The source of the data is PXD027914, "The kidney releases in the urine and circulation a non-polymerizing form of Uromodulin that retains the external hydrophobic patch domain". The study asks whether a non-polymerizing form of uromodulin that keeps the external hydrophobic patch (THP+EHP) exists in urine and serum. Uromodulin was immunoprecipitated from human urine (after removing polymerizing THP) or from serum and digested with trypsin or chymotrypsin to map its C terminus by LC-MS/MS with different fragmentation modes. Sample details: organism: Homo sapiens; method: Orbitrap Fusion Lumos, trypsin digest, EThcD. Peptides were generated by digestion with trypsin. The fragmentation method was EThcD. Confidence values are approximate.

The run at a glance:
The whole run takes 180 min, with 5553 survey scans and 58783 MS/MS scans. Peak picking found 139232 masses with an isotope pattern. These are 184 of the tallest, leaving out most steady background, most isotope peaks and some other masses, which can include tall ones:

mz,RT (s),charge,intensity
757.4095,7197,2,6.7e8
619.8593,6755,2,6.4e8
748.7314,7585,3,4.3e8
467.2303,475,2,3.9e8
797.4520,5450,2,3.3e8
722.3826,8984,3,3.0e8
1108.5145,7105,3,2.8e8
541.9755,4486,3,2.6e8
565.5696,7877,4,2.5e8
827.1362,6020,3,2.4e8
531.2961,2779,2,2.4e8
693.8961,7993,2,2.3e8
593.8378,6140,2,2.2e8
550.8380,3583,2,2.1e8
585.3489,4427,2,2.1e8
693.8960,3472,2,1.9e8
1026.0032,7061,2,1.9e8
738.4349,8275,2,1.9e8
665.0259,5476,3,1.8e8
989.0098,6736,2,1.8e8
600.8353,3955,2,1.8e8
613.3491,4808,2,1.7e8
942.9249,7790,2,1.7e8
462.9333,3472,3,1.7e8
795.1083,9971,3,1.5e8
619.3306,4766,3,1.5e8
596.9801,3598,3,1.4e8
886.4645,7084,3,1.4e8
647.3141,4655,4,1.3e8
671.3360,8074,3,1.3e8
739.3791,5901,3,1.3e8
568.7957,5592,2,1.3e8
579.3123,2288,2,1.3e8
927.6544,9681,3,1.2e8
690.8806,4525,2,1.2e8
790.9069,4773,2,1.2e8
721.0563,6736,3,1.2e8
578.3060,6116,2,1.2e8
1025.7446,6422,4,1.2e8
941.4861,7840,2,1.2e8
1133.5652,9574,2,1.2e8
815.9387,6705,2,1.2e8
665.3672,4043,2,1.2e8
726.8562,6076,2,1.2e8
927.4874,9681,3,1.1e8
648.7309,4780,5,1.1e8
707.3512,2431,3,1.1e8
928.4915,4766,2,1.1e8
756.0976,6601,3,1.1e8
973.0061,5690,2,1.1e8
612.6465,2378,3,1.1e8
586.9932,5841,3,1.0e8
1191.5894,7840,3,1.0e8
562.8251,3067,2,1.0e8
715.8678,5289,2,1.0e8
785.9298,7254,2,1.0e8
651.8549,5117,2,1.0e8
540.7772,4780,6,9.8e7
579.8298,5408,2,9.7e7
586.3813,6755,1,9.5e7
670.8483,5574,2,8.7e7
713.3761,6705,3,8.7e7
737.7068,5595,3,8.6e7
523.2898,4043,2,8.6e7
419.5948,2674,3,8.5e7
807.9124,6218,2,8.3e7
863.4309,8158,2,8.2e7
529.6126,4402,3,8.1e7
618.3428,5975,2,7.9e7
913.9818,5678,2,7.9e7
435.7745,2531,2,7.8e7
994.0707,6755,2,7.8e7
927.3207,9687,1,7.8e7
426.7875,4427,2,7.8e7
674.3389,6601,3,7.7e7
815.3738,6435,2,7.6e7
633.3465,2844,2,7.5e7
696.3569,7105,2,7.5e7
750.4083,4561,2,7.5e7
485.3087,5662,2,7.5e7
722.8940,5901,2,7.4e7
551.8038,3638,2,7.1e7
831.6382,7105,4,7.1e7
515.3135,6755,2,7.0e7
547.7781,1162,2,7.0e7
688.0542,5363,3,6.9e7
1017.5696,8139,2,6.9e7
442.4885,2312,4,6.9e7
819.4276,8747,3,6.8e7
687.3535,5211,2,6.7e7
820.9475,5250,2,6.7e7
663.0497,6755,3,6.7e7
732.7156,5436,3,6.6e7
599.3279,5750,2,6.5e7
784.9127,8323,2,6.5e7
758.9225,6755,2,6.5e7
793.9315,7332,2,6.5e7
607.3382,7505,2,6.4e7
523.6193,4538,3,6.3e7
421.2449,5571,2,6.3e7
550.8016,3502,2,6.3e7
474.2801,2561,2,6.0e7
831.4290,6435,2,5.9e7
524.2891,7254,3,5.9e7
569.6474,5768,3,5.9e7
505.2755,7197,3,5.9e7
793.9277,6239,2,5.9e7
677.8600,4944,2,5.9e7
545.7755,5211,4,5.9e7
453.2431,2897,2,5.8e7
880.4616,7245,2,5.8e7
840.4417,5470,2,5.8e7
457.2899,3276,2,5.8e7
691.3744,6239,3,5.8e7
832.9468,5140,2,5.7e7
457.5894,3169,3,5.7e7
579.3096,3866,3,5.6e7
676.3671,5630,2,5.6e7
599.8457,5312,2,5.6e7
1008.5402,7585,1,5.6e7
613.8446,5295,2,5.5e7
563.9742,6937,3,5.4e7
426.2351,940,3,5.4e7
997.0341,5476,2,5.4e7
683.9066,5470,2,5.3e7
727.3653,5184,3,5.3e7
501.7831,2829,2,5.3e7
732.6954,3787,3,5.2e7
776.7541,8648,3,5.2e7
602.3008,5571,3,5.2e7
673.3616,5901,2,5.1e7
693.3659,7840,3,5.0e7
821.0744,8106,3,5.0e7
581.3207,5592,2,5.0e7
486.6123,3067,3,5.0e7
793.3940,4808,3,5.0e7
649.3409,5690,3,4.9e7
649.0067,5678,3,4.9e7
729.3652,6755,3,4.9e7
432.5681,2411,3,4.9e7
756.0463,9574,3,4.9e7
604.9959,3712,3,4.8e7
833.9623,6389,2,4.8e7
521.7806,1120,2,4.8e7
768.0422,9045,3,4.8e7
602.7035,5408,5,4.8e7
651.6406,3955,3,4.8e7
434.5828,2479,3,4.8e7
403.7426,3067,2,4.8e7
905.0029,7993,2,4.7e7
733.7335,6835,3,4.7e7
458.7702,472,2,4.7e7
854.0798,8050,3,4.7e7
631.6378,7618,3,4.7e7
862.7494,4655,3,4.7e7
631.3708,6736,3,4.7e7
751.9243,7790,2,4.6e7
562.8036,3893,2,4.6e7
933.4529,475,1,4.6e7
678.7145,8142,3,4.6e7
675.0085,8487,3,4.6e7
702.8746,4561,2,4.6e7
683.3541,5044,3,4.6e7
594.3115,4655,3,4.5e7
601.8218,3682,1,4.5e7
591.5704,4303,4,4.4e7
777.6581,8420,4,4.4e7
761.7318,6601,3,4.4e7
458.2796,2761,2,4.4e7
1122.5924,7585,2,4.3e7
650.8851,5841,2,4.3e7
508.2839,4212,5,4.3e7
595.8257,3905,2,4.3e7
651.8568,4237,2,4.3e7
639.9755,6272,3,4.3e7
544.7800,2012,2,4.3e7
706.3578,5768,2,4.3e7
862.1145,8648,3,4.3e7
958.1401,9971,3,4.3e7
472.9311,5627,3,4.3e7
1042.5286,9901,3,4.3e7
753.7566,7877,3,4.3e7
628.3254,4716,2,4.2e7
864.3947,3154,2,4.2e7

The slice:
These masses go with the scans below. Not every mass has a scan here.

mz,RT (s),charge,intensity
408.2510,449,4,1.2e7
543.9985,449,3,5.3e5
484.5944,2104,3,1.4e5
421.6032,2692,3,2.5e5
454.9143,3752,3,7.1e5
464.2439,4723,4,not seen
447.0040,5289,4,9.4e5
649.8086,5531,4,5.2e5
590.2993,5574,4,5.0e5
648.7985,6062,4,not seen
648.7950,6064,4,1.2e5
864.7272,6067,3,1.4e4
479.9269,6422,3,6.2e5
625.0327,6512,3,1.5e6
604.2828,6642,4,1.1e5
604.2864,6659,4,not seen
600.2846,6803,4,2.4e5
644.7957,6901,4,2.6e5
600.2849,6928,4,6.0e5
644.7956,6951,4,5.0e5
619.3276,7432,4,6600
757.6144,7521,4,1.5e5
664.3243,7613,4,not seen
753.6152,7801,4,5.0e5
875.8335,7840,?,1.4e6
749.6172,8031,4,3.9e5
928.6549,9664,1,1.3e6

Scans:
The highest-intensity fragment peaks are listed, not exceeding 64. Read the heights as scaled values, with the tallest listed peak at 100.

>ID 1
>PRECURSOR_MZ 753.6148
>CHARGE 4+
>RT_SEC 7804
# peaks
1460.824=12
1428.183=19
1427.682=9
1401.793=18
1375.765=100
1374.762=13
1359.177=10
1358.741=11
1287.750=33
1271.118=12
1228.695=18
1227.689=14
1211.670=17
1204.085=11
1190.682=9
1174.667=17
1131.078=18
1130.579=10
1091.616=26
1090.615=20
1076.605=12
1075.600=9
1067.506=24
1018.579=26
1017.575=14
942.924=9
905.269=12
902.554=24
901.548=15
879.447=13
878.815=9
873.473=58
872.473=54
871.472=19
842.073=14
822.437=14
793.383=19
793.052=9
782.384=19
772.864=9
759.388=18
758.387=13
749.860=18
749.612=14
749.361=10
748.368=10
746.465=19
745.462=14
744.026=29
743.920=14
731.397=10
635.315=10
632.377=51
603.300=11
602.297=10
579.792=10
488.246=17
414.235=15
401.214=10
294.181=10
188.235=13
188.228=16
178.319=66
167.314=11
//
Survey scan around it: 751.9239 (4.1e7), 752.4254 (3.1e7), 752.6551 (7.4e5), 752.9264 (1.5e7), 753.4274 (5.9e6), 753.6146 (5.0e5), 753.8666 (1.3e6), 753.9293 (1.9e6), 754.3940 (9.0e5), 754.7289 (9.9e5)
Peaks accounted for:
* 744.026 = b20³⁺
* 1067.506 = c19²⁺
* 793.383 = b21³⁺ iso1
* 782.384 = y6
* 1428.183 = c25²⁺ iso1
* 749.860 = precursor-NH3⁴⁺ iso2
* 488.246 = y4
* 842.073 = b22³⁺
* 749.612 = precursor-NH3⁴⁺ iso1
* 879.447 = z7
* 1271.118 = c22²⁺
* 1204.085 = z21²⁺
* 401.214 = y3
* 635.315 = y5
* 579.792 = c10²⁺
* 1359.177 = z24²⁺
* 749.361 = precursor-NH3⁴⁺
* 772.864 = c14²⁺
* 1427.682 = c25²⁺
* 793.052 = b21³⁺
Putative IDs:
* MM(+15.99)RPGEPPTKDAAETLFNNLFFSPER - 0.45
* M(+15.99)MRPGEPPTKDAAETLFNNLFFSPER - 0.45
The doubt is over which residue is modified.

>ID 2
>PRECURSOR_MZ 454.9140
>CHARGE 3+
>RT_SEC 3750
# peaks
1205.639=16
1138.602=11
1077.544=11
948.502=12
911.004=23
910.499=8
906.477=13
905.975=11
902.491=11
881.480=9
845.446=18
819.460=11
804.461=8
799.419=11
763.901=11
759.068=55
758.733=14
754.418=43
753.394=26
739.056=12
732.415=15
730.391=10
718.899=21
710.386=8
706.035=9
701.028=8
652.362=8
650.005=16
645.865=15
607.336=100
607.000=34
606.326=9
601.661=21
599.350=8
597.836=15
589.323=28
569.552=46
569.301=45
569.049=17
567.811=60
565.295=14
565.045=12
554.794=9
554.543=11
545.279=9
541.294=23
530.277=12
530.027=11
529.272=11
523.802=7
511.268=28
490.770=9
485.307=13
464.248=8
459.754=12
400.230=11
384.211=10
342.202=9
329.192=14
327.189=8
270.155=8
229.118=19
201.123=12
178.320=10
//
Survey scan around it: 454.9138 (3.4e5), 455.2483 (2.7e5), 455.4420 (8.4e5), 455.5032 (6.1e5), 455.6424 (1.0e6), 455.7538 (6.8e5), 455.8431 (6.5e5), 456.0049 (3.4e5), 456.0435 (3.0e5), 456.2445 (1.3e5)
Peaks accounted for:
* 567.811 = y9²⁺
* 511.268 = y8²⁺
* 229.118 = b2
* 1205.639 = c10
* 201.123 = a2
* 948.502 = c8
* 1077.544 = c9
* 819.460 = c7
* 342.202 = b3
* 545.279 = z4
Putative IDs:
* DLLLPYSEEKR - 0.99

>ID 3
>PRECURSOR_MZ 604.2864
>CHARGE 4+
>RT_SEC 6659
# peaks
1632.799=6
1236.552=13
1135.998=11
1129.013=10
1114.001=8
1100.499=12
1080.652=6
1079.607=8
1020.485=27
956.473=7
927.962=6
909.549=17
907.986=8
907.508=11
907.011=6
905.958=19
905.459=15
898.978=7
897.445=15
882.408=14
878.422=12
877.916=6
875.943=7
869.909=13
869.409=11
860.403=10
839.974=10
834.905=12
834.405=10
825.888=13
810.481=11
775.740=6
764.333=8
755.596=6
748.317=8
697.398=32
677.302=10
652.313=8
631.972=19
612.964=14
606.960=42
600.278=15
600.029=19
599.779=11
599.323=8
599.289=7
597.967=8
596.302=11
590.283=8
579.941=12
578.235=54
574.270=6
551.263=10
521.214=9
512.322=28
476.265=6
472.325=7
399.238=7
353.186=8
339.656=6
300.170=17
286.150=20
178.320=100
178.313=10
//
Peaks accounted for:
* 578.235 = y5
* 1020.485 = c17²⁺
* 600.029 = precursor-NH3⁴⁺
* 631.972 = b16³⁺
* 600.278 = precursor-NH3⁴⁺ iso1
* 612.964 = b15³⁺
* 882.408 = z15²⁺
* 825.888 = b13²⁺
* 869.909 = b14²⁺ iso1
* 1236.552 = z11
* 1100.499 = c18²⁺
* 579.941 = b14³⁺
* 834.905 = c13²⁺ iso1
* 878.422 = c14²⁺ iso1
* 869.409 = b14²⁺
* 599.779 = precursor-H2O⁴⁺
* 860.403 = b14-H2O²⁺
* 1129.013 = c19²⁺
* 834.405 = c13²⁺
* 677.302 = y6
* 521.214 = y4
* 764.333 = y7
* 748.317 = z7
* 590.283 = c9²⁺
* 652.313 = c5
* 877.916 = c14²⁺
Putative IDs:
* KDPFM(+15.99)LHYNFPPFSVGEC(+57.02)GR - 0.90

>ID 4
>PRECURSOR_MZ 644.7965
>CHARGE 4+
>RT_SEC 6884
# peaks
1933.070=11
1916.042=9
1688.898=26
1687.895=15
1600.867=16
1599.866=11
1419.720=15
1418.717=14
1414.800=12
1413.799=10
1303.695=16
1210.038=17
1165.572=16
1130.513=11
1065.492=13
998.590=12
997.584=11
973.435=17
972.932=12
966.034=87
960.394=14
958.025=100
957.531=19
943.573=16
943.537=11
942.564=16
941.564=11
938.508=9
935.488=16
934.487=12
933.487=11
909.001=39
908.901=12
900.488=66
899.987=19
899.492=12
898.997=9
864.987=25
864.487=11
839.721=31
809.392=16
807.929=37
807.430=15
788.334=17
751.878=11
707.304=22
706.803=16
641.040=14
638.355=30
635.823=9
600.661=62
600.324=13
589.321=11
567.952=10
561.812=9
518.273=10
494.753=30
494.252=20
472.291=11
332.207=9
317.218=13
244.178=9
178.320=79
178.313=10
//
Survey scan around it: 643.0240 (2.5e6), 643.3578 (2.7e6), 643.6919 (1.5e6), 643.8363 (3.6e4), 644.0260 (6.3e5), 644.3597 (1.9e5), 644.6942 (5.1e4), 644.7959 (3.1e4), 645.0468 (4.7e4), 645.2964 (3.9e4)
Peaks accounted for:
* 707.304 = c11²⁺ iso1
* 1210.038 = c19²⁺
* 788.334 = c12²⁺
* 973.435 = c15²⁺ iso1
* 809.392 = z13²⁺
* 706.803 = c11²⁺
* 1165.572 = z9
* 960.394 = c7
* 972.932 = c15²⁺
* 908.901 = c14²⁺
* 1130.513 = z18²⁺
* 751.878 = z12²⁺
Putative IDs:
* WNMGWMHDSLHYIQQDPVYR - 0.90

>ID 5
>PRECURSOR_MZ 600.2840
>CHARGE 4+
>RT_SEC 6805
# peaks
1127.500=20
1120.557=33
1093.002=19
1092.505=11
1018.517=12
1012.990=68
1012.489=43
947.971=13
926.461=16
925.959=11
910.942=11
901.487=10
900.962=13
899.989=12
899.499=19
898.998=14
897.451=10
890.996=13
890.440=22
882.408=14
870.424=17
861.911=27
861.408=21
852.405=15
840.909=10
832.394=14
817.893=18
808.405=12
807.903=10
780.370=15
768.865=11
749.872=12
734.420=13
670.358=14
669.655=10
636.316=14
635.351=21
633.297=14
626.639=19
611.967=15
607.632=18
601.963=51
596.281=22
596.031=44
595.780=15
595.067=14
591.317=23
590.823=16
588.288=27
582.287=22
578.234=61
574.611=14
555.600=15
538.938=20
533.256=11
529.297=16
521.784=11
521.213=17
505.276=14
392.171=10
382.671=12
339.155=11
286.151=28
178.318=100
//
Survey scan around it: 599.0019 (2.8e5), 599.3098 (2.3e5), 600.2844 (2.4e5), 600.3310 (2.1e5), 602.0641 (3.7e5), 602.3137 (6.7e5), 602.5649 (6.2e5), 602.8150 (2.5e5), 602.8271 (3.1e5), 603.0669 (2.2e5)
Relative to scan 3, this peptide measures about 16.01 Da lighter. Shared peaks include that scan's y4, y5 and z15²⁺. Moved by the same mass, divided by the ion's charge: scan 3's b13²⁺ to 817.893, b14²⁺ to 861.408, b14³⁺ to 574.611, b15³⁺ to 607.632, b16³⁺ to 626.639.
Peaks accounted for:
* 1012.990 = c17²⁺ iso1
* 578.234 = y5
* 596.031 = precursor-NH3⁴⁺
* 1012.489 = c17²⁺
* 861.911 = b14²⁺ iso1
* 596.281 = precursor-NH3⁴⁺ iso1
* 582.287 = c9²⁺
* 861.408 = b14²⁺
* 1127.500 = z19²⁺
* 1093.002 = c18²⁺ iso1
* 626.639 = b16³⁺
* 817.893 = b13²⁺
* 607.632 = b15³⁺
* 521.213 = y4
* 852.405 = b7-NH3
* 595.780 = precursor-H2O⁴⁺
* 574.611 = b14³⁺
* 882.408 = z15²⁺
* 636.316 = c5
* 505.276 = c4
* 947.971 = c16²⁺
* 382.671 = y7²⁺
* 910.942 = b15²⁺
* 339.155 = y6²⁺
* 1092.505 = c18²⁺
* 669.655 = b17³⁺
* 392.171 = y3
Putative IDs:
* KDPFMLHYNFPPFSVGEC(+57.02)GR - 0.99

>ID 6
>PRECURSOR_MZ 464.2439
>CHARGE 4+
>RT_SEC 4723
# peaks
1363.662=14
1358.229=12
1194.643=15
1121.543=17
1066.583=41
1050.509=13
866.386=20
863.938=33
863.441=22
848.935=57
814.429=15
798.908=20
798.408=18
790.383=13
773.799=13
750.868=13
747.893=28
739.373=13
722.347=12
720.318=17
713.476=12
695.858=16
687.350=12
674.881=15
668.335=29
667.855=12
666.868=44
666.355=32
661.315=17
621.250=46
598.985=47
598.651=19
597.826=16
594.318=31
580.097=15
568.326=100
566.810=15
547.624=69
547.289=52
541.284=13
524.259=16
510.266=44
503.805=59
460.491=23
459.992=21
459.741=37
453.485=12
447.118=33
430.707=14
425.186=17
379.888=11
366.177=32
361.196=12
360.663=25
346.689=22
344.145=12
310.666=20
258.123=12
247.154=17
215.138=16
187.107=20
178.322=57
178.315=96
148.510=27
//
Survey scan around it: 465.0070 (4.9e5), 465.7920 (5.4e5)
Peaks accounted for:
* 547.624 = y14³⁺ iso1
* 848.935 = c15²⁺
* 547.289 = y14³⁺
* 510.266 = y8²⁺
* 1066.583 = c10
* 459.741 = y7²⁺
* 366.177 = int. VEH
* 666.355 = c12²⁺
* 594.318 = z10²⁺
* 668.335 = c6
* 747.893 = c13²⁺
* 798.908 = c14²⁺ iso1
* 187.107 = a2
* 798.408 = c14²⁺
* 661.315 = z5
* 524.259 = z4
* 597.826 = c11²⁺
* 1194.643 = c11
* 566.810 = y9²⁺
* 790.383 = z6+H
* 739.373 = c7
* 361.196 = z3
* 722.347 = b7
* 344.145 = b3
Putative IDs:
* DVEHGLAITLQHYTTR - 0.99

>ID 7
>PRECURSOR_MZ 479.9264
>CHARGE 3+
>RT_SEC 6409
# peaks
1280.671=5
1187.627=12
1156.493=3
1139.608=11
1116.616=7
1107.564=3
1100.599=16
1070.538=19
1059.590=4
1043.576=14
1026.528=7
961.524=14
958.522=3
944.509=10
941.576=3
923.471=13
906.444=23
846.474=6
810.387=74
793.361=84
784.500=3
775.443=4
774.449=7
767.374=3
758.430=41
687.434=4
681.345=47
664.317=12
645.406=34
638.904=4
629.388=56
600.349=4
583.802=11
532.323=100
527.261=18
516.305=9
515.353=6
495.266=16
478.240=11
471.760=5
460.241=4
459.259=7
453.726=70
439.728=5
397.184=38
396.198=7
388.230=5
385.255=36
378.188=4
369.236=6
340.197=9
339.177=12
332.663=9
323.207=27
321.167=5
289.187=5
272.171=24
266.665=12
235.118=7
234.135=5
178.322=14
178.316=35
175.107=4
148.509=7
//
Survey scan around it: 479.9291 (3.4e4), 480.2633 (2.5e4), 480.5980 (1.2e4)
Peaks accounted for:
* 532.323 = y4
* 793.361 = b7
* 810.387 = c7
* 453.726 = b8²⁺
* 629.388 = z5
* 681.345 = c6
* 758.430 = z6
* 397.184 = b7²⁺
* 385.255 = y3
* 645.406 = y5
* 323.207 = y5²⁺
* 272.171 = y2
* 906.444 = b8
* 1070.538 = c9
* 527.261 = b9²⁺
* 1100.599 = z9
* 495.266 = c5
* 1043.576 = z8
* 923.471 = c8
* 664.317 = b6
* 1187.627 = z10
* 266.665 = y4²⁺
* 339.177 = c3
* 583.802 = b10²⁺
* 478.240 = b5
* 944.509 = z7
* 332.663 = b6²⁺
* 516.305 = z4
* 396.198 = c4
* 235.118 = b2
* 774.449 = y6
* 1116.616 = y9
* 369.236 = z3
* 471.760 = y7-H2O²⁺
* 1280.671 = c11
* 1059.590 = y8
Putative IDs:
* HPSGVWEIFIPR - 0.75
* HPSGVWELFIPR - 0.25
The sequence fits with Ile and with Leu.

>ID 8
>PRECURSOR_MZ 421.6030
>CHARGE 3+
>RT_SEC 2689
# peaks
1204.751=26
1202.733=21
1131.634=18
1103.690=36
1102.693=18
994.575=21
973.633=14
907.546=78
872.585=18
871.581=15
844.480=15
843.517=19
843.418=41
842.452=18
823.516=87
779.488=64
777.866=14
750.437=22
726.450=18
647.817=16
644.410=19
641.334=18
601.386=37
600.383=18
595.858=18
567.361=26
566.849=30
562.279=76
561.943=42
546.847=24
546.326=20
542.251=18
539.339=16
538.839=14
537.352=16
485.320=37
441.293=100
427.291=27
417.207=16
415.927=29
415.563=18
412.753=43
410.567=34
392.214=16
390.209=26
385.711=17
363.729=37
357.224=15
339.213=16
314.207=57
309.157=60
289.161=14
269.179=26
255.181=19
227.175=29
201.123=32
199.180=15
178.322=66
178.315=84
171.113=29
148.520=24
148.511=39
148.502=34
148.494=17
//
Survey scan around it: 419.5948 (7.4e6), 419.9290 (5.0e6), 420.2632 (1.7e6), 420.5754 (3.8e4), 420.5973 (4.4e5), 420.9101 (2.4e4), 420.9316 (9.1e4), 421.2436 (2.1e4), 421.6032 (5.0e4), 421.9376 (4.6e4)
Peaks accounted for:
* 441.293 = c4
* 823.516 = z7
* 907.546 = c8
* 779.488 = c7
* 485.320 = z4
* 363.729 = y6²⁺
* 171.113 = b2
* 415.927 = precursor-NH3³⁺
* 269.179 = b5²⁺
* 567.361 = c10²⁺
* 546.847 = y9²⁺
* 726.450 = y6
* 539.339 = z9²⁺ iso1
* 537.352 = b5
* 538.839 = z9²⁺
Putative IDs:
* VARPLPQQLLK - 0.99

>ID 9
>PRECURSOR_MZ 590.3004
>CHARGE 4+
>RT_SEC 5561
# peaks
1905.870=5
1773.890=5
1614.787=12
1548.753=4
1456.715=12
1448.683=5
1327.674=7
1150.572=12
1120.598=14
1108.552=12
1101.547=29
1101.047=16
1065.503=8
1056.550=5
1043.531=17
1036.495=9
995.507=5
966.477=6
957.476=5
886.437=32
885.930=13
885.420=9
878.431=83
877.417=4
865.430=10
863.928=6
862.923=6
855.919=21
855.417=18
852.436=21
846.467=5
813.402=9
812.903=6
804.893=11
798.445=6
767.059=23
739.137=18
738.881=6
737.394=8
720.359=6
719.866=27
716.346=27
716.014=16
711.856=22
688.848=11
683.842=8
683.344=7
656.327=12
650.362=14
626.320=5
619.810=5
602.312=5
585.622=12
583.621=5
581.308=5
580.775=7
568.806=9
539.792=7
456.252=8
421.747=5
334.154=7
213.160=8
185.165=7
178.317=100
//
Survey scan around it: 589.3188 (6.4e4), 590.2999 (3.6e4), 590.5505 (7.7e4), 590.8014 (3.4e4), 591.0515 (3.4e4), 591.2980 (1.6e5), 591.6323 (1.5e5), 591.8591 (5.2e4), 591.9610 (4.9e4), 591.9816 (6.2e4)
Peaks accounted for:
* 1101.547 = c19²⁺ iso1
* 716.346 = b13²⁺
* 719.866 = y12²⁺
* 711.856 = z12²⁺
* 855.919 = z14²⁺ iso1
* 852.436 = c15²⁺
* 855.417 = z14²⁺
* 1043.531 = c18²⁺
* 716.014 = y18³⁺
* 1101.047 = c19²⁺
* 650.362 = c6
* 1108.552 = c10
* 656.327 = z5
* 804.893 = z13²⁺
* 813.402 = y13²⁺ iso1
* 568.806 = z9²⁺
* 456.252 = z7²⁺
* 1065.503 = z18²⁺
* 683.842 = z11²⁺ iso1
* 213.160 = b2
* 185.165 = a2
* 683.344 = z11²⁺
* 812.903 = y13²⁺
* 626.320 = z10²⁺
* 1448.683 = c13
Putative IDs:
* VIDPAHTWGNDQPVRVPWDR - 0.99

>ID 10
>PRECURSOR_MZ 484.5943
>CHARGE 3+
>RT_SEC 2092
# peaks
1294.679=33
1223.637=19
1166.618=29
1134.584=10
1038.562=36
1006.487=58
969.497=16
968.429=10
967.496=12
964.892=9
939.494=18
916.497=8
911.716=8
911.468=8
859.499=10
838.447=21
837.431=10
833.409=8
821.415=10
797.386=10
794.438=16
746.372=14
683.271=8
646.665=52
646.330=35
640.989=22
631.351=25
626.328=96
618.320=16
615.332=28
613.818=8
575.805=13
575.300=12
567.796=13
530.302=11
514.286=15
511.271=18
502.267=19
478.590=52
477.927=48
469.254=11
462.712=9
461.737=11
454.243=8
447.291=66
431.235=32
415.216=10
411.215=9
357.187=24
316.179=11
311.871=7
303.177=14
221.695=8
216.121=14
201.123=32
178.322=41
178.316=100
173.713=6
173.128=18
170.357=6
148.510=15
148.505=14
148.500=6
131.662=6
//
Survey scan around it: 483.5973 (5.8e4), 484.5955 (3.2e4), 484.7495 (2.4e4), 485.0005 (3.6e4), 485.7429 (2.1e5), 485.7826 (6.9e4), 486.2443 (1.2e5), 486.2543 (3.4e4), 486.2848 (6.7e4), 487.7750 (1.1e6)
Peaks accounted for:
* 626.328 = y11²⁺
* 447.291 = c4
* 1006.487 = z9
* 478.590 = precursor-H2O³⁺
* 1038.562 = c9
* 1294.679 = c12
* 201.123 = b2
* 431.235 = y4
* 1166.618 = c10
* 615.332 = z6
* 631.351 = y6
* 838.447 = c7
* 1223.637 = c11
* 502.267 = b9-H2O²⁺
* 511.271 = b9²⁺
* 173.128 = a2
* 939.494 = c8
* 618.320 = z11²⁺
* 514.286 = z5
* 303.177 = y3
* 746.372 = z7
* 216.121 = y4²⁺
* 567.796 = z10²⁺
* 575.805 = y10²⁺
* 575.300 = b10²⁺
* 316.179 = y6²⁺
* 530.302 = y5
* 461.737 = b8²⁺
* 415.216 = z4
* 821.415 = b7
* 1134.584 = z10
* 411.215 = b7²⁺
Putative IDs:
* SITKYPMTVQGAR - 0.99

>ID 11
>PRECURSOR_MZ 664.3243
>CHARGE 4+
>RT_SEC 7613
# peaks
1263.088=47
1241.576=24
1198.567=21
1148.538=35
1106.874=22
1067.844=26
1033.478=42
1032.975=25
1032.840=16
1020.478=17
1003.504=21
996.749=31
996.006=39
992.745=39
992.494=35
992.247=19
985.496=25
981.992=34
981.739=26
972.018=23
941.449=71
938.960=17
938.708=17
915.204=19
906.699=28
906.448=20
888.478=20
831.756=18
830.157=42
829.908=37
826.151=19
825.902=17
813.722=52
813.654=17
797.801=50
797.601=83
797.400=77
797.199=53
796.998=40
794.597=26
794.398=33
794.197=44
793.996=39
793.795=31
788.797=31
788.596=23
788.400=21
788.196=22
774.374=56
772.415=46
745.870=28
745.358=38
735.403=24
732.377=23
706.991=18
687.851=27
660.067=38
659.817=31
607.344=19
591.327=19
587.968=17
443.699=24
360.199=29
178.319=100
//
Peaks accounted for:
* 941.449 = z16²⁺
* 774.374 = c7
* 1263.088 = c22²⁺
* 1033.478 = y18-H2O²⁺
* 660.067 = precursor-NH3⁴⁺
* 1148.538 = z20²⁺
* 659.817 = precursor-H2O⁴⁺
* 360.199 = c3
* 745.870 = y13-H2O²⁺
* 1032.975 = c18²⁺
* 1241.576 = z22²⁺
* 443.699 = b8²⁺
* 735.403 = y6
* 1198.567 = c21²⁺
* 591.327 = z5
* 607.344 = y5
* 706.991 = b19³⁺
Putative IDs:
* REGDIADEPYIHYAASMQALFEK - 0.90

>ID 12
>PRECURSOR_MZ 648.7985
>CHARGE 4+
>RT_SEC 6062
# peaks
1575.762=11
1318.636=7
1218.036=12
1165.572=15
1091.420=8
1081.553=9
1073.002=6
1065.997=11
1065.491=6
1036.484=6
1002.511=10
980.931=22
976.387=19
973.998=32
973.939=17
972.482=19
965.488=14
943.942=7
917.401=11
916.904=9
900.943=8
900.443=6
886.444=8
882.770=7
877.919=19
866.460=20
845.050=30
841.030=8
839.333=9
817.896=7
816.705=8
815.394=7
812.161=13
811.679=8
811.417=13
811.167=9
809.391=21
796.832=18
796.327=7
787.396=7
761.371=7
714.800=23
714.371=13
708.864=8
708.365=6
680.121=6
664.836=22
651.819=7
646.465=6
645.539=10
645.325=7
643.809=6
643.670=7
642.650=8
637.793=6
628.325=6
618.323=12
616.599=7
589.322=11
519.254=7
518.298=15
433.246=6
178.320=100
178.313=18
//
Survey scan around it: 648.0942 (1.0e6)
Against scan 4, this peptide measures about 16.01 Da heavier. Shared peaks include that scan's z9 and z13²⁺. Moved by the same mass, divided by the ion's charge: scan 4's c7 to 976.387, c11²⁺ to 714.800, c12²⁺ to 796.327, c14²⁺ to 916.904, c15²⁺ to 980.931.
Peaks accounted for:
* 714.800 = c11²⁺
* 980.931 = c15²⁺
* 809.391 = z13²⁺
* 976.387 = c7
* 877.919 = z14²⁺
* 1165.572 = z9
* 1218.036 = c19²⁺
* 917.401 = c14²⁺ iso1
* 1002.511 = z8
* 839.333 = c6
* 916.904 = c14²⁺
* 1091.420 = c8
* 708.864 = z11²⁺ iso1
* 796.327 = c12²⁺
* 651.819 = z10²⁺
* 761.371 = z6
* 1318.636 = y10
* 1036.484 = z16²⁺
* 1073.002 = y17²⁺
* 708.365 = z11²⁺
Putative IDs:
* WNM(+15.99)GWMHDSLHYIQQDPVYR - 0.85

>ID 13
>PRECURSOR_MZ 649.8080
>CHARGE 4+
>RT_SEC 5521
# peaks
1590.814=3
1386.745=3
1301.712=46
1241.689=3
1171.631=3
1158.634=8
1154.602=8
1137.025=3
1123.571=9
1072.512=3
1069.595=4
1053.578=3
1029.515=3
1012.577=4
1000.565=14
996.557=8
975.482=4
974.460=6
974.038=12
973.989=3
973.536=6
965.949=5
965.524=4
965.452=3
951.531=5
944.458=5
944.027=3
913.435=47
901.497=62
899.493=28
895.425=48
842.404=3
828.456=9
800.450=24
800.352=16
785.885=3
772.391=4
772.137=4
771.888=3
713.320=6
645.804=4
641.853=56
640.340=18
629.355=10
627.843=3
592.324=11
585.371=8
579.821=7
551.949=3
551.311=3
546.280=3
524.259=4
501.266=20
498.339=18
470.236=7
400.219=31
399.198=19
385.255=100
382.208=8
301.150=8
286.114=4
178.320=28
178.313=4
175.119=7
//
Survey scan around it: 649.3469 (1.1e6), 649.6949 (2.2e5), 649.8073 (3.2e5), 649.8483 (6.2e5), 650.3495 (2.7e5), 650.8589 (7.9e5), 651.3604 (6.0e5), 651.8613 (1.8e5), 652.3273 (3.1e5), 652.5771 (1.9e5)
Peaks accounted for:
* 470.236 = y4
* 524.259 = y14³⁺
* 785.885 = y14²⁺
* 1137.025 = c21²⁺
* 1072.512 = c20²⁺
* 842.404 = z15²⁺
Putative IDs:
* FYGIGSTNGEPGYYLAHGLEEHGK - 0.60

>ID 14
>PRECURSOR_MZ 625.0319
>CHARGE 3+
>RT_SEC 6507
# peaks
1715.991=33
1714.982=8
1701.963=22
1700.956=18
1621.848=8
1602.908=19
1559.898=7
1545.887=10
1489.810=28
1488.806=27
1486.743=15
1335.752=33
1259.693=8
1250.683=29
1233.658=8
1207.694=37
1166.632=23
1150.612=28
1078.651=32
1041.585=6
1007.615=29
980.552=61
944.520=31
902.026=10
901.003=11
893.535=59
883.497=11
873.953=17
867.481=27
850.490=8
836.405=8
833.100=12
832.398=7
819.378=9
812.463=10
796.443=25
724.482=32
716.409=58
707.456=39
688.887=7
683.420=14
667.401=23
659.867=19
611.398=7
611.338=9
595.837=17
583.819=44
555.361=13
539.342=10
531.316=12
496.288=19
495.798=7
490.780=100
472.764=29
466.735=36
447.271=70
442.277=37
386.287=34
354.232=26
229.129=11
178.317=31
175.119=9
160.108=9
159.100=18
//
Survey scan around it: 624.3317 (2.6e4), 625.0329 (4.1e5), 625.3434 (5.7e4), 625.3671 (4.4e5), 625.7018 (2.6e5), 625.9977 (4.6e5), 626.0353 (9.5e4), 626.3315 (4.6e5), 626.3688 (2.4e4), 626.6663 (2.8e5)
Peaks accounted for:
* 490.780 = y9²⁺
* 447.271 = b7²⁺
* 980.552 = y9
* 893.535 = b7
* 716.409 = b12²⁺
* 583.819 = y10²⁺
* 707.456 = b6
* 442.277 = y4
* 1207.694 = c10
* 386.287 = c3
* 1335.752 = c11
* 1715.991 = c15
* 724.482 = c6
* 1078.651 = c9
* 1007.615 = c8
* 1150.612 = z10
* 1489.810 = z13+H
* 1488.806 = z13
* 867.481 = z8
* 354.232 = b6²⁺
* 796.443 = z7
* 667.401 = z6
* 1166.632 = y10
* 1701.963 = z15+H
* 1602.908 = c14
* 659.867 = b11²⁺
* 159.100 = z1
* 1700.956 = z15
* 595.837 = b10²⁺
* 683.420 = y6
* 555.361 = y5
* 531.316 = b9²⁺
* 883.497 = y8
* 539.342 = z5
* 812.463 = y7
* 1545.887 = c13
* 175.119 = y1
* 1714.982 = c15-H
* 688.887 = y12²⁺
* 611.398 = c5
* 495.798 = b8²⁺
Putative IDs:
* RLVQPIWPAEQLPGLR - 0.99

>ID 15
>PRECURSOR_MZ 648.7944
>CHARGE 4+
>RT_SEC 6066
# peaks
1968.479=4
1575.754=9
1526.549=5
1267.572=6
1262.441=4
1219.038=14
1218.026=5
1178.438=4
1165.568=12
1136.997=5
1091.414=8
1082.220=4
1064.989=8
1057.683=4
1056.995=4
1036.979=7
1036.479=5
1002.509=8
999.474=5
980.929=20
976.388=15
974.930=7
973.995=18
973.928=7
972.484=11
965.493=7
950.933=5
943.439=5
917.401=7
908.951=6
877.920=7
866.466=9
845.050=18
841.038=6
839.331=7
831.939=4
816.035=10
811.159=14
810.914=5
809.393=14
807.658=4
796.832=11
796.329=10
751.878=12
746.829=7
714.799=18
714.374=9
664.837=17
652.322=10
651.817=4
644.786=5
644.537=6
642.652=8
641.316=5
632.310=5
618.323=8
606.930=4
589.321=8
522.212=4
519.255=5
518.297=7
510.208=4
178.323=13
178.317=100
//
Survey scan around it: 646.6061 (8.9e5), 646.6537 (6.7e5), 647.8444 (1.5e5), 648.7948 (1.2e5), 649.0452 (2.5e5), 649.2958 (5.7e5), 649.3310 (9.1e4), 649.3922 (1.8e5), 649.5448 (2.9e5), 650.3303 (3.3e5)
The same precursor as scan 12 and at about the same time. Shared peaks include that scan's c15²⁺, c19²⁺, z8, z9, z10²⁺, z13²⁺, z14²⁺ and z16²⁺.
Peaks accounted for:
* 980.929 = c15²⁺
* 714.799 = c11²⁺
* 976.388 = c7
* 809.393 = z13²⁺
* 751.878 = z12²⁺
* 1165.568 = z9
* 796.832 = c12²⁺ iso1
* 796.329 = c12²⁺
* 1091.414 = c8
* 1002.509 = z8
* 1064.989 = z17²⁺
* 1036.979 = z16²⁺ iso1
* 877.920 = z14²⁺
* 839.331 = c6
* 644.537 = precursor-NH3⁴⁺
* 644.786 = precursor-NH3⁴⁺ iso1
* 1218.026 = c19²⁺
* 943.439 = z15²⁺
* 1036.479 = z16²⁺
* 522.212 = c4
* 651.817 = z10²⁺
* 1178.438 = c9
Putative IDs:
* WNM(+15.99)GWMHDSLHYIQQDPVYR - 0.99

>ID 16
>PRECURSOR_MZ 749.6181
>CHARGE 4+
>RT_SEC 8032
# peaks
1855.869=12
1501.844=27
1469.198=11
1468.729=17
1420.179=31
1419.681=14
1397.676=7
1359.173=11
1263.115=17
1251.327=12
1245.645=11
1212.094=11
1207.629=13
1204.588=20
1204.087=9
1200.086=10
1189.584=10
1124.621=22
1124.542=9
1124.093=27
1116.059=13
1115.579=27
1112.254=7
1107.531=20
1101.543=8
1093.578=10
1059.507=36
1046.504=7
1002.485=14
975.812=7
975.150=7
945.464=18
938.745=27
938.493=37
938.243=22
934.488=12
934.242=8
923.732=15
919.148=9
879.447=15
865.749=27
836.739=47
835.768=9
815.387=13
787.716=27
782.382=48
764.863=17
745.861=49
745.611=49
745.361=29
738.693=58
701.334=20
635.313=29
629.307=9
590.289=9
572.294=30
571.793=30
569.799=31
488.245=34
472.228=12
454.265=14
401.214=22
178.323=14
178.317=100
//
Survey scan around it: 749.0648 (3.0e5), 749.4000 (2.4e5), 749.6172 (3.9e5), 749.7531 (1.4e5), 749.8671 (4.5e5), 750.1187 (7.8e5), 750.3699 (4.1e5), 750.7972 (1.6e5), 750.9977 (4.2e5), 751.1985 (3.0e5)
Peaks accounted for:
* 738.693 = b20³⁺
* 745.611 = precursor-NH3⁴⁺ iso1
* 745.861 = precursor-NH3⁴⁺ iso2
* 782.382 = y6
* 836.739 = b22³⁺
* 1059.507 = c19²⁺
* 488.245 = y4
* 1420.179 = c25²⁺ iso1
* 572.294 = c10²⁺ iso1
* 571.793 = c10²⁺
* 635.313 = y5
* 745.361 = precursor-NH3⁴⁺
* 787.716 = b21³⁺
* 865.749 = b23³⁺
* 401.214 = y3
* 1107.531 = z9
* 1204.588 = z21²⁺ iso1
* 945.464 = c17²⁺
* 764.863 = c14²⁺
* 1468.729 = z12
* 1263.115 = c22²⁺
* 879.447 = z7
* 1419.681 = c25²⁺
* 1002.485 = c18²⁺
* 1116.059 = c20²⁺
* 815.387 = c15²⁺
* 472.228 = z4
* 1855.869 = b17-NH3
* 1212.094 = y21²⁺
* 1359.173 = z24²⁺
* 1189.584 = c21²⁺
* 590.289 = c5
* 629.307 = c11²⁺
* 1204.087 = z21²⁺
Putative IDs:
* MMRPGEPPTKDAAETLFNNLFFSPER - 0.99

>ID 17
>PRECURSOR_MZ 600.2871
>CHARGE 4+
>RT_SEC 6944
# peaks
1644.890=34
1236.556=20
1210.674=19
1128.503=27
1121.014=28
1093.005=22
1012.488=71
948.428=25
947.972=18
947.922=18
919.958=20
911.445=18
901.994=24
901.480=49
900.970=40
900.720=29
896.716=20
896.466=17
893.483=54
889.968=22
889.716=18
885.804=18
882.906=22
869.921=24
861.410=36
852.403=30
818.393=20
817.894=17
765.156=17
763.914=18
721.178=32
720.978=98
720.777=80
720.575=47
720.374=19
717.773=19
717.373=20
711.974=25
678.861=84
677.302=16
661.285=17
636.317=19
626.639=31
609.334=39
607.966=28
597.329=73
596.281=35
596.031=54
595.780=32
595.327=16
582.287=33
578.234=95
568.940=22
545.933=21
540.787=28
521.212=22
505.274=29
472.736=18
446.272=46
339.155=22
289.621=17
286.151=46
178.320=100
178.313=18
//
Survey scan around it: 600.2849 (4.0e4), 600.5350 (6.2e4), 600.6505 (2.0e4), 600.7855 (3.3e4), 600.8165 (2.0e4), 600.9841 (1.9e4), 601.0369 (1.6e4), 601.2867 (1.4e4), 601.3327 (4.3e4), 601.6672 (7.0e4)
The same precursor as scan 5, but 2 min later. Shared peaks include scan 5's c4, c5, c9²⁺, c16²⁺, c17²⁺, y4, y5 and y6²⁺.
Peaks accounted for:
* 578.234 = y5
* 1012.488 = c17²⁺
* 596.031 = precursor-NH3⁴⁺
* 861.410 = b14²⁺
* 596.281 = precursor-NH3⁴⁺ iso1
* 582.287 = c9²⁺
* 595.780 = precursor-H2O⁴⁺
* 626.639 = b16³⁺
* 852.403 = b7-NH3
* 505.274 = c4
* 1121.014 = c19²⁺
* 948.428 = z16²⁺ iso1
* 869.921 = c14²⁺
* 339.155 = y6²⁺
* 521.212 = y4
* 818.393 = b13²⁺ iso1
* 1236.556 = z11
* 636.317 = c5
* 947.972 = c16²⁺
* 947.922 = z16²⁺
* 661.285 = z6
* 289.621 = y5²⁺
* 817.894 = b13²⁺
* 677.302 = y6
Putative IDs:
* KDPFMLHYNFPPFSVGEC(+57.02)GR - 0.90

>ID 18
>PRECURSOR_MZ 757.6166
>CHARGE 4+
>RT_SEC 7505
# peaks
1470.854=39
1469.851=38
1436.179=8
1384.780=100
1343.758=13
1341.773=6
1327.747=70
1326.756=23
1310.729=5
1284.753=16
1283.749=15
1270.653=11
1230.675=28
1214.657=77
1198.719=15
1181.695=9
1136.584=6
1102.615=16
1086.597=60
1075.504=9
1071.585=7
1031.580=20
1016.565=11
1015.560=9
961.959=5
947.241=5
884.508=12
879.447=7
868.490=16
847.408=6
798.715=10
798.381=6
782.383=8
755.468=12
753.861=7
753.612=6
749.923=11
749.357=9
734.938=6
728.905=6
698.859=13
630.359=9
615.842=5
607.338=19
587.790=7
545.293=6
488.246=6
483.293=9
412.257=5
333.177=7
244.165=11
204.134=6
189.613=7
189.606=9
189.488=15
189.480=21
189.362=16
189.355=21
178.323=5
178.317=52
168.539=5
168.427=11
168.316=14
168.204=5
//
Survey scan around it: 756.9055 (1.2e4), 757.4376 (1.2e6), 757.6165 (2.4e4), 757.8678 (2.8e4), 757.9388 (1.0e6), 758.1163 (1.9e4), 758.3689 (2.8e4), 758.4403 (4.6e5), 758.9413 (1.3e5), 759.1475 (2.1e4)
Against scan 16, the neutral mass is about 31.99 Da heavier. Shared peaks include that scan's y4, y6 and z7. Shifted by that mass, divided by the ion's charge: that scan's b20³⁺ to 749.357, b21³⁺ to 798.381, b22³⁺ to 847.408, c10²⁺ to 587.790, c19²⁺ to 1075.504.
Peaks accounted for:
* 798.715 = b21³⁺ iso1
* 1075.504 = c19²⁺
* 749.357 = b20³⁺
* 782.383 = y6
* 879.447 = z7
* 587.790 = c10²⁺
* 488.246 = y4
* 798.381 = b21³⁺
* 847.408 = b22³⁺
Putative IDs:
* M(+15.99)M(+15.99)RPGEPPTKDAAETLFNNLFFSPER - 0.60
Likely interfering peptide: LGIQAFEPVLIEGK (2+), giving y2 204.134, y3 333.177, b4 412.257, b5 483.293, b6 630.359, y7 755.468, y8 884.508, y9 1031.580, y10 1102.615, b11 1181.695, y11 1230.675, b12 1310.729, y12 1343.758

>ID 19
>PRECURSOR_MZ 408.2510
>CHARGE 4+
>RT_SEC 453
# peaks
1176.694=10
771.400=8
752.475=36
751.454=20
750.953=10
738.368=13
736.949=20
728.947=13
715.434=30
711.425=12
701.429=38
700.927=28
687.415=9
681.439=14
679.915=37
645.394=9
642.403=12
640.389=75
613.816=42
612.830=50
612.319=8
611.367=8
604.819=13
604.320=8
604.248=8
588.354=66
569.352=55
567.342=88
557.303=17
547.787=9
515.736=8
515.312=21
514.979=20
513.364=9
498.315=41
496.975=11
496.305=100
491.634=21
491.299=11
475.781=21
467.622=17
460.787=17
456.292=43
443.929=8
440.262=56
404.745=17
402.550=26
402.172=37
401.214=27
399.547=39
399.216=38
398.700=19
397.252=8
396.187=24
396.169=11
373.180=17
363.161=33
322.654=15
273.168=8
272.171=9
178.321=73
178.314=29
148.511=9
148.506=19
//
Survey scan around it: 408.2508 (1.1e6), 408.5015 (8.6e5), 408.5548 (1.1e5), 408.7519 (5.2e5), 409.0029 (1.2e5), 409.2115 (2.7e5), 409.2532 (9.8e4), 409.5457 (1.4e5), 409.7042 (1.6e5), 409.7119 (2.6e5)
Peaks accounted for:
* 496.305 = c11²⁺
* 567.342 = c13²⁺
* 640.389 = z7
* 588.354 = z13²⁺
* 440.262 = z10²⁺
* 569.352 = z6
* 456.292 = c5
* 498.315 = z5
* 701.429 = z15²⁺ iso1
* 679.915 = c15²⁺
* 752.475 = c8
* 715.434 = c16²⁺
* 700.927 = z15²⁺
* 515.312 = z17³⁺ iso1
* 475.781 = z11²⁺
* 514.979 = z17³⁺
* 404.745 = z9²⁺
* 467.622 = z15³⁺
* 460.787 = c10²⁺
* 681.439 = c7
* 711.425 = z8
* 491.299 = z16³⁺
* 750.953 = c17²⁺
* 273.168 = z3
Putative IDs:
* AAAKPKPAAPAAAKPAAK - 0.99

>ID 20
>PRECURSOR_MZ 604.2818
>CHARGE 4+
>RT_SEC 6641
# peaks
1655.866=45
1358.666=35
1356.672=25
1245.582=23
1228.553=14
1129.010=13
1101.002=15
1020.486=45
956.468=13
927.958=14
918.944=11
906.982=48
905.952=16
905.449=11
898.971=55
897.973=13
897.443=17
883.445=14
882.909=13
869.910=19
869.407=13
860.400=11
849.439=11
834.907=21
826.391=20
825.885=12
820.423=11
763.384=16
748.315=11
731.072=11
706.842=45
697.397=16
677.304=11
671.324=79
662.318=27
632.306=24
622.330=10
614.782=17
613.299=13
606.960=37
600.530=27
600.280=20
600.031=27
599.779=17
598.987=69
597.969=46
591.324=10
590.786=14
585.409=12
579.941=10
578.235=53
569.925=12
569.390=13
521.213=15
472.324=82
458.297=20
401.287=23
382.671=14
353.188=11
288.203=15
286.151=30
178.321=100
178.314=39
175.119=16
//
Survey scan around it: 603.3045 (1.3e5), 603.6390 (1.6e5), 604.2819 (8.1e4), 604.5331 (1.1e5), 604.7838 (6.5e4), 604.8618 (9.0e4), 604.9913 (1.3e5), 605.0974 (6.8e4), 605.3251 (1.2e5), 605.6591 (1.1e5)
Same precursor as scan 3 and at about the same time. The peaks in common include that scan's b14²⁺, b14³⁺, c17²⁺, c19²⁺, y4, y5, y6 and z7.
Peaks accounted for:
* 578.235 = y5
* 1020.486 = c17²⁺
* 600.031 = precursor-NH3⁴⁺
* 600.530 = precursor-NH3⁴⁺ iso2
* 826.391 = b13²⁺ iso1
* 600.280 = precursor-NH3⁴⁺ iso1
* 869.910 = b14²⁺ iso1
* 599.779 = precursor-H2O⁴⁺
* 175.119 = y1
* 521.213 = y4
* 382.671 = y7²⁺
* 869.407 = b14²⁺
* 1129.010 = c19²⁺
* 825.885 = b13²⁺
* 860.400 = b14-H2O²⁺
* 677.304 = y6
* 918.944 = b15²⁺
* 748.315 = z7
* 579.941 = b14³⁺
Putative IDs:
* KDPFM(+15.99)LHYNFPPFSVGEC(+57.02)GR - 0.90
Likely interfering peptide: VLVEEPSEEDTIAILR (3+), giving y2 288.203, y3 401.287, y4 472.324, y5 585.409, b8 883.445, b11 1228.553

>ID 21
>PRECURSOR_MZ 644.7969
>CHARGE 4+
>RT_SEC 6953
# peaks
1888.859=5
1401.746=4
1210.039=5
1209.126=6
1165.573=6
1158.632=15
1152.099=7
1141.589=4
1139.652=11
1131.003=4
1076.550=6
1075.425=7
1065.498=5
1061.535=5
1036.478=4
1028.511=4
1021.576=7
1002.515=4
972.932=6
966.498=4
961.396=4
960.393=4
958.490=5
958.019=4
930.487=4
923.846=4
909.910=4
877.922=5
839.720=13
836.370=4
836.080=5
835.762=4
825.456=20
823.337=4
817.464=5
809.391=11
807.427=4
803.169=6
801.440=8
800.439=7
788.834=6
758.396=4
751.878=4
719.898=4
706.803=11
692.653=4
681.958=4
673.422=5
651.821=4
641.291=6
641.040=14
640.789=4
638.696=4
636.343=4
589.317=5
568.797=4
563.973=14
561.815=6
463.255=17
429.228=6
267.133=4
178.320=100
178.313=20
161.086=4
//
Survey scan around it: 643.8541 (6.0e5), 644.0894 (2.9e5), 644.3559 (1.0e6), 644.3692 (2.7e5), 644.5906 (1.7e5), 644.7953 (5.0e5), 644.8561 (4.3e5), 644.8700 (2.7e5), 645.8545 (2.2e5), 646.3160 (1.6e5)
Same precursor as scan 4. Recurring here: that scan's c7, c11²⁺, c15²⁺, c19²⁺, z9, z12²⁺ and z13²⁺.
Peaks accounted for:
* 706.803 = c11²⁺
* 809.391 = z13²⁺
* 1075.425 = c8
* 1165.573 = z9
* 972.932 = c15²⁺
* 1210.039 = c19²⁺
* 877.922 = z14²⁺
* 651.821 = z10²⁺
* 1036.478 = z16²⁺
* 751.878 = z12²⁺
* 1002.515 = z8
* 961.396 = c7 iso1
* 960.393 = c7
* 823.337 = c6
* 836.370 = b13²⁺
Putative IDs:
* WNMGWMHDSLHYIQQDPVYR - 0.99

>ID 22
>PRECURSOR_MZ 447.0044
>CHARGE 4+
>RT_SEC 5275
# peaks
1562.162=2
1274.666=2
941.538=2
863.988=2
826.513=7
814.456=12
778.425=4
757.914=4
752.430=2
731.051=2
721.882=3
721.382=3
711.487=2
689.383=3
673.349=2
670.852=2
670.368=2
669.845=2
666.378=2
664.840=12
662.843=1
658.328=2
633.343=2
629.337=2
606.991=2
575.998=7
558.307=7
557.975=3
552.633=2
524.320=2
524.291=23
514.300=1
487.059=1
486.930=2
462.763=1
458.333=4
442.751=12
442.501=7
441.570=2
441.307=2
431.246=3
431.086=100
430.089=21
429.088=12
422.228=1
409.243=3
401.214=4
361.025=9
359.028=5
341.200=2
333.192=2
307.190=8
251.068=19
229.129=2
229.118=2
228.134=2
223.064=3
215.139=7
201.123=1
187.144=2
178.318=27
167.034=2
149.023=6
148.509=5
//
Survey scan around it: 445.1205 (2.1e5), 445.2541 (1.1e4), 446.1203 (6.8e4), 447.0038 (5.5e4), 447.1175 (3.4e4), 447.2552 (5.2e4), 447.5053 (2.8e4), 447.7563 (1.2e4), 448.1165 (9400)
Peaks accounted for:
* 524.291 = y12³⁺
* 814.456 = c13²⁺
* 664.840 = z10²⁺
* 442.751 = precursor-NH3⁴⁺
* 442.501 = precursor-H2O⁴⁺
* 215.139 = b2
* 826.513 = c7
* 757.914 = c12²⁺
* 458.333 = c4
* 689.383 = c11²⁺
* 431.246 = y6²⁺
* 409.243 = z3
* 557.975 = y13³⁺
* 721.882 = z11²⁺ iso1
* 721.382 = z11²⁺
* 441.307 = b4
* 187.144 = a2
* 711.487 = c6
* 941.538 = c8
* 552.633 = z13³⁺
* 462.763 = b8²⁺
* 422.228 = c10³⁺
Putative IDs:
* LTLLRPDDWHIHLR - 0.99

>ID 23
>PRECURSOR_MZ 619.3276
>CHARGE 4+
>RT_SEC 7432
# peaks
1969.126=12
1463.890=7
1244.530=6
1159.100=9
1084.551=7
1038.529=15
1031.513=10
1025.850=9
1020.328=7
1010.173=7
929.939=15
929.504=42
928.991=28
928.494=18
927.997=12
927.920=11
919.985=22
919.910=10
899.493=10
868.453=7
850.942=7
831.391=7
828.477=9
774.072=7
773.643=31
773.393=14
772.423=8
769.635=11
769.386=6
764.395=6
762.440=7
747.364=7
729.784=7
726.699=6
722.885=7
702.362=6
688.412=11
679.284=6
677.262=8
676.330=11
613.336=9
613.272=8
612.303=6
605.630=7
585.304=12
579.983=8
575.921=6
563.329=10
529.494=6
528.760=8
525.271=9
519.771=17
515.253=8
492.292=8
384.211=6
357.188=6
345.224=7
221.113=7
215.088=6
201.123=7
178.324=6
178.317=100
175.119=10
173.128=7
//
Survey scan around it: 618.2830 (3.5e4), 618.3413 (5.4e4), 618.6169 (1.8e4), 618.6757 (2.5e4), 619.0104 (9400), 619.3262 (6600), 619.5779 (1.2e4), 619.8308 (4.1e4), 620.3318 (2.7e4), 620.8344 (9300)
Peaks accounted for: no ion series assigned
Putative IDs: no confident match

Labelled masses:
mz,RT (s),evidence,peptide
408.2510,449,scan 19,AAAKPKPAAPAAAKPAAK
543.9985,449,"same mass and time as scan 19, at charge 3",AAAKPKPAAPAAAKPAAK
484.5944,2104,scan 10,SITKYPMTVQGAR
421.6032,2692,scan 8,VARPLPQQLLK
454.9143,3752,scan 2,DLLLPYSEEKR
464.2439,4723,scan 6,DVEHGLAITLQHYTTR
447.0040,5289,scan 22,LTLLRPDDWHIHLR
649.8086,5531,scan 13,FYGIGSTNGEPGYYLAHGLEEHGK (uncertain)
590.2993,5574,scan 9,VIDPAHTWGNDQPVRVPWDR
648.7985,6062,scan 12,WNM(+15.99)GWMHDSLHYIQQDPVYR
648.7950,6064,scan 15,WNM(+15.99)GWMHDSLHYIQQDPVYR
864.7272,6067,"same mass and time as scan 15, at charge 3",WNM(+15.99)GWMHDSLHYIQQDPVYR
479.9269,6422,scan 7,HPSGVWEIFIPR (I or L uncertain)
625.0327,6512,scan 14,RLVQPIWPAEQLPGLR
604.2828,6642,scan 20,KDPFM(+15.99)LHYNFPPFSVGEC(+57.02)GR
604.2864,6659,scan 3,KDPFM(+15.99)LHYNFPPFSVGEC(+57.02)GR
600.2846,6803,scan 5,KDPFMLHYNFPPFSVGEC(+57.02)GR
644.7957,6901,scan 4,WNMGWMHDSLHYIQQDPVYR
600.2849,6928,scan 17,KDPFMLHYNFPPFSVGEC(+57.02)GR
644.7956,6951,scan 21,WNMGWMHDSLHYIQQDPVYR
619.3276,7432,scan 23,unlabelled
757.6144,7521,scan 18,M(+15.99)M(+15.99)RPGEPPTKDAAETLFNNLFFSPER (uncertain)
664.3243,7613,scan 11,REGDIADEPYIHYAASMQALFEK
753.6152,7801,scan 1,MM(+15.99)RPGEPPTKDAAETLFNNLFFSPER (site uncertain)
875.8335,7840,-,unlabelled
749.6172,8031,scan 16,MMRPGEPPTKDAAETLFNNLFFSPER
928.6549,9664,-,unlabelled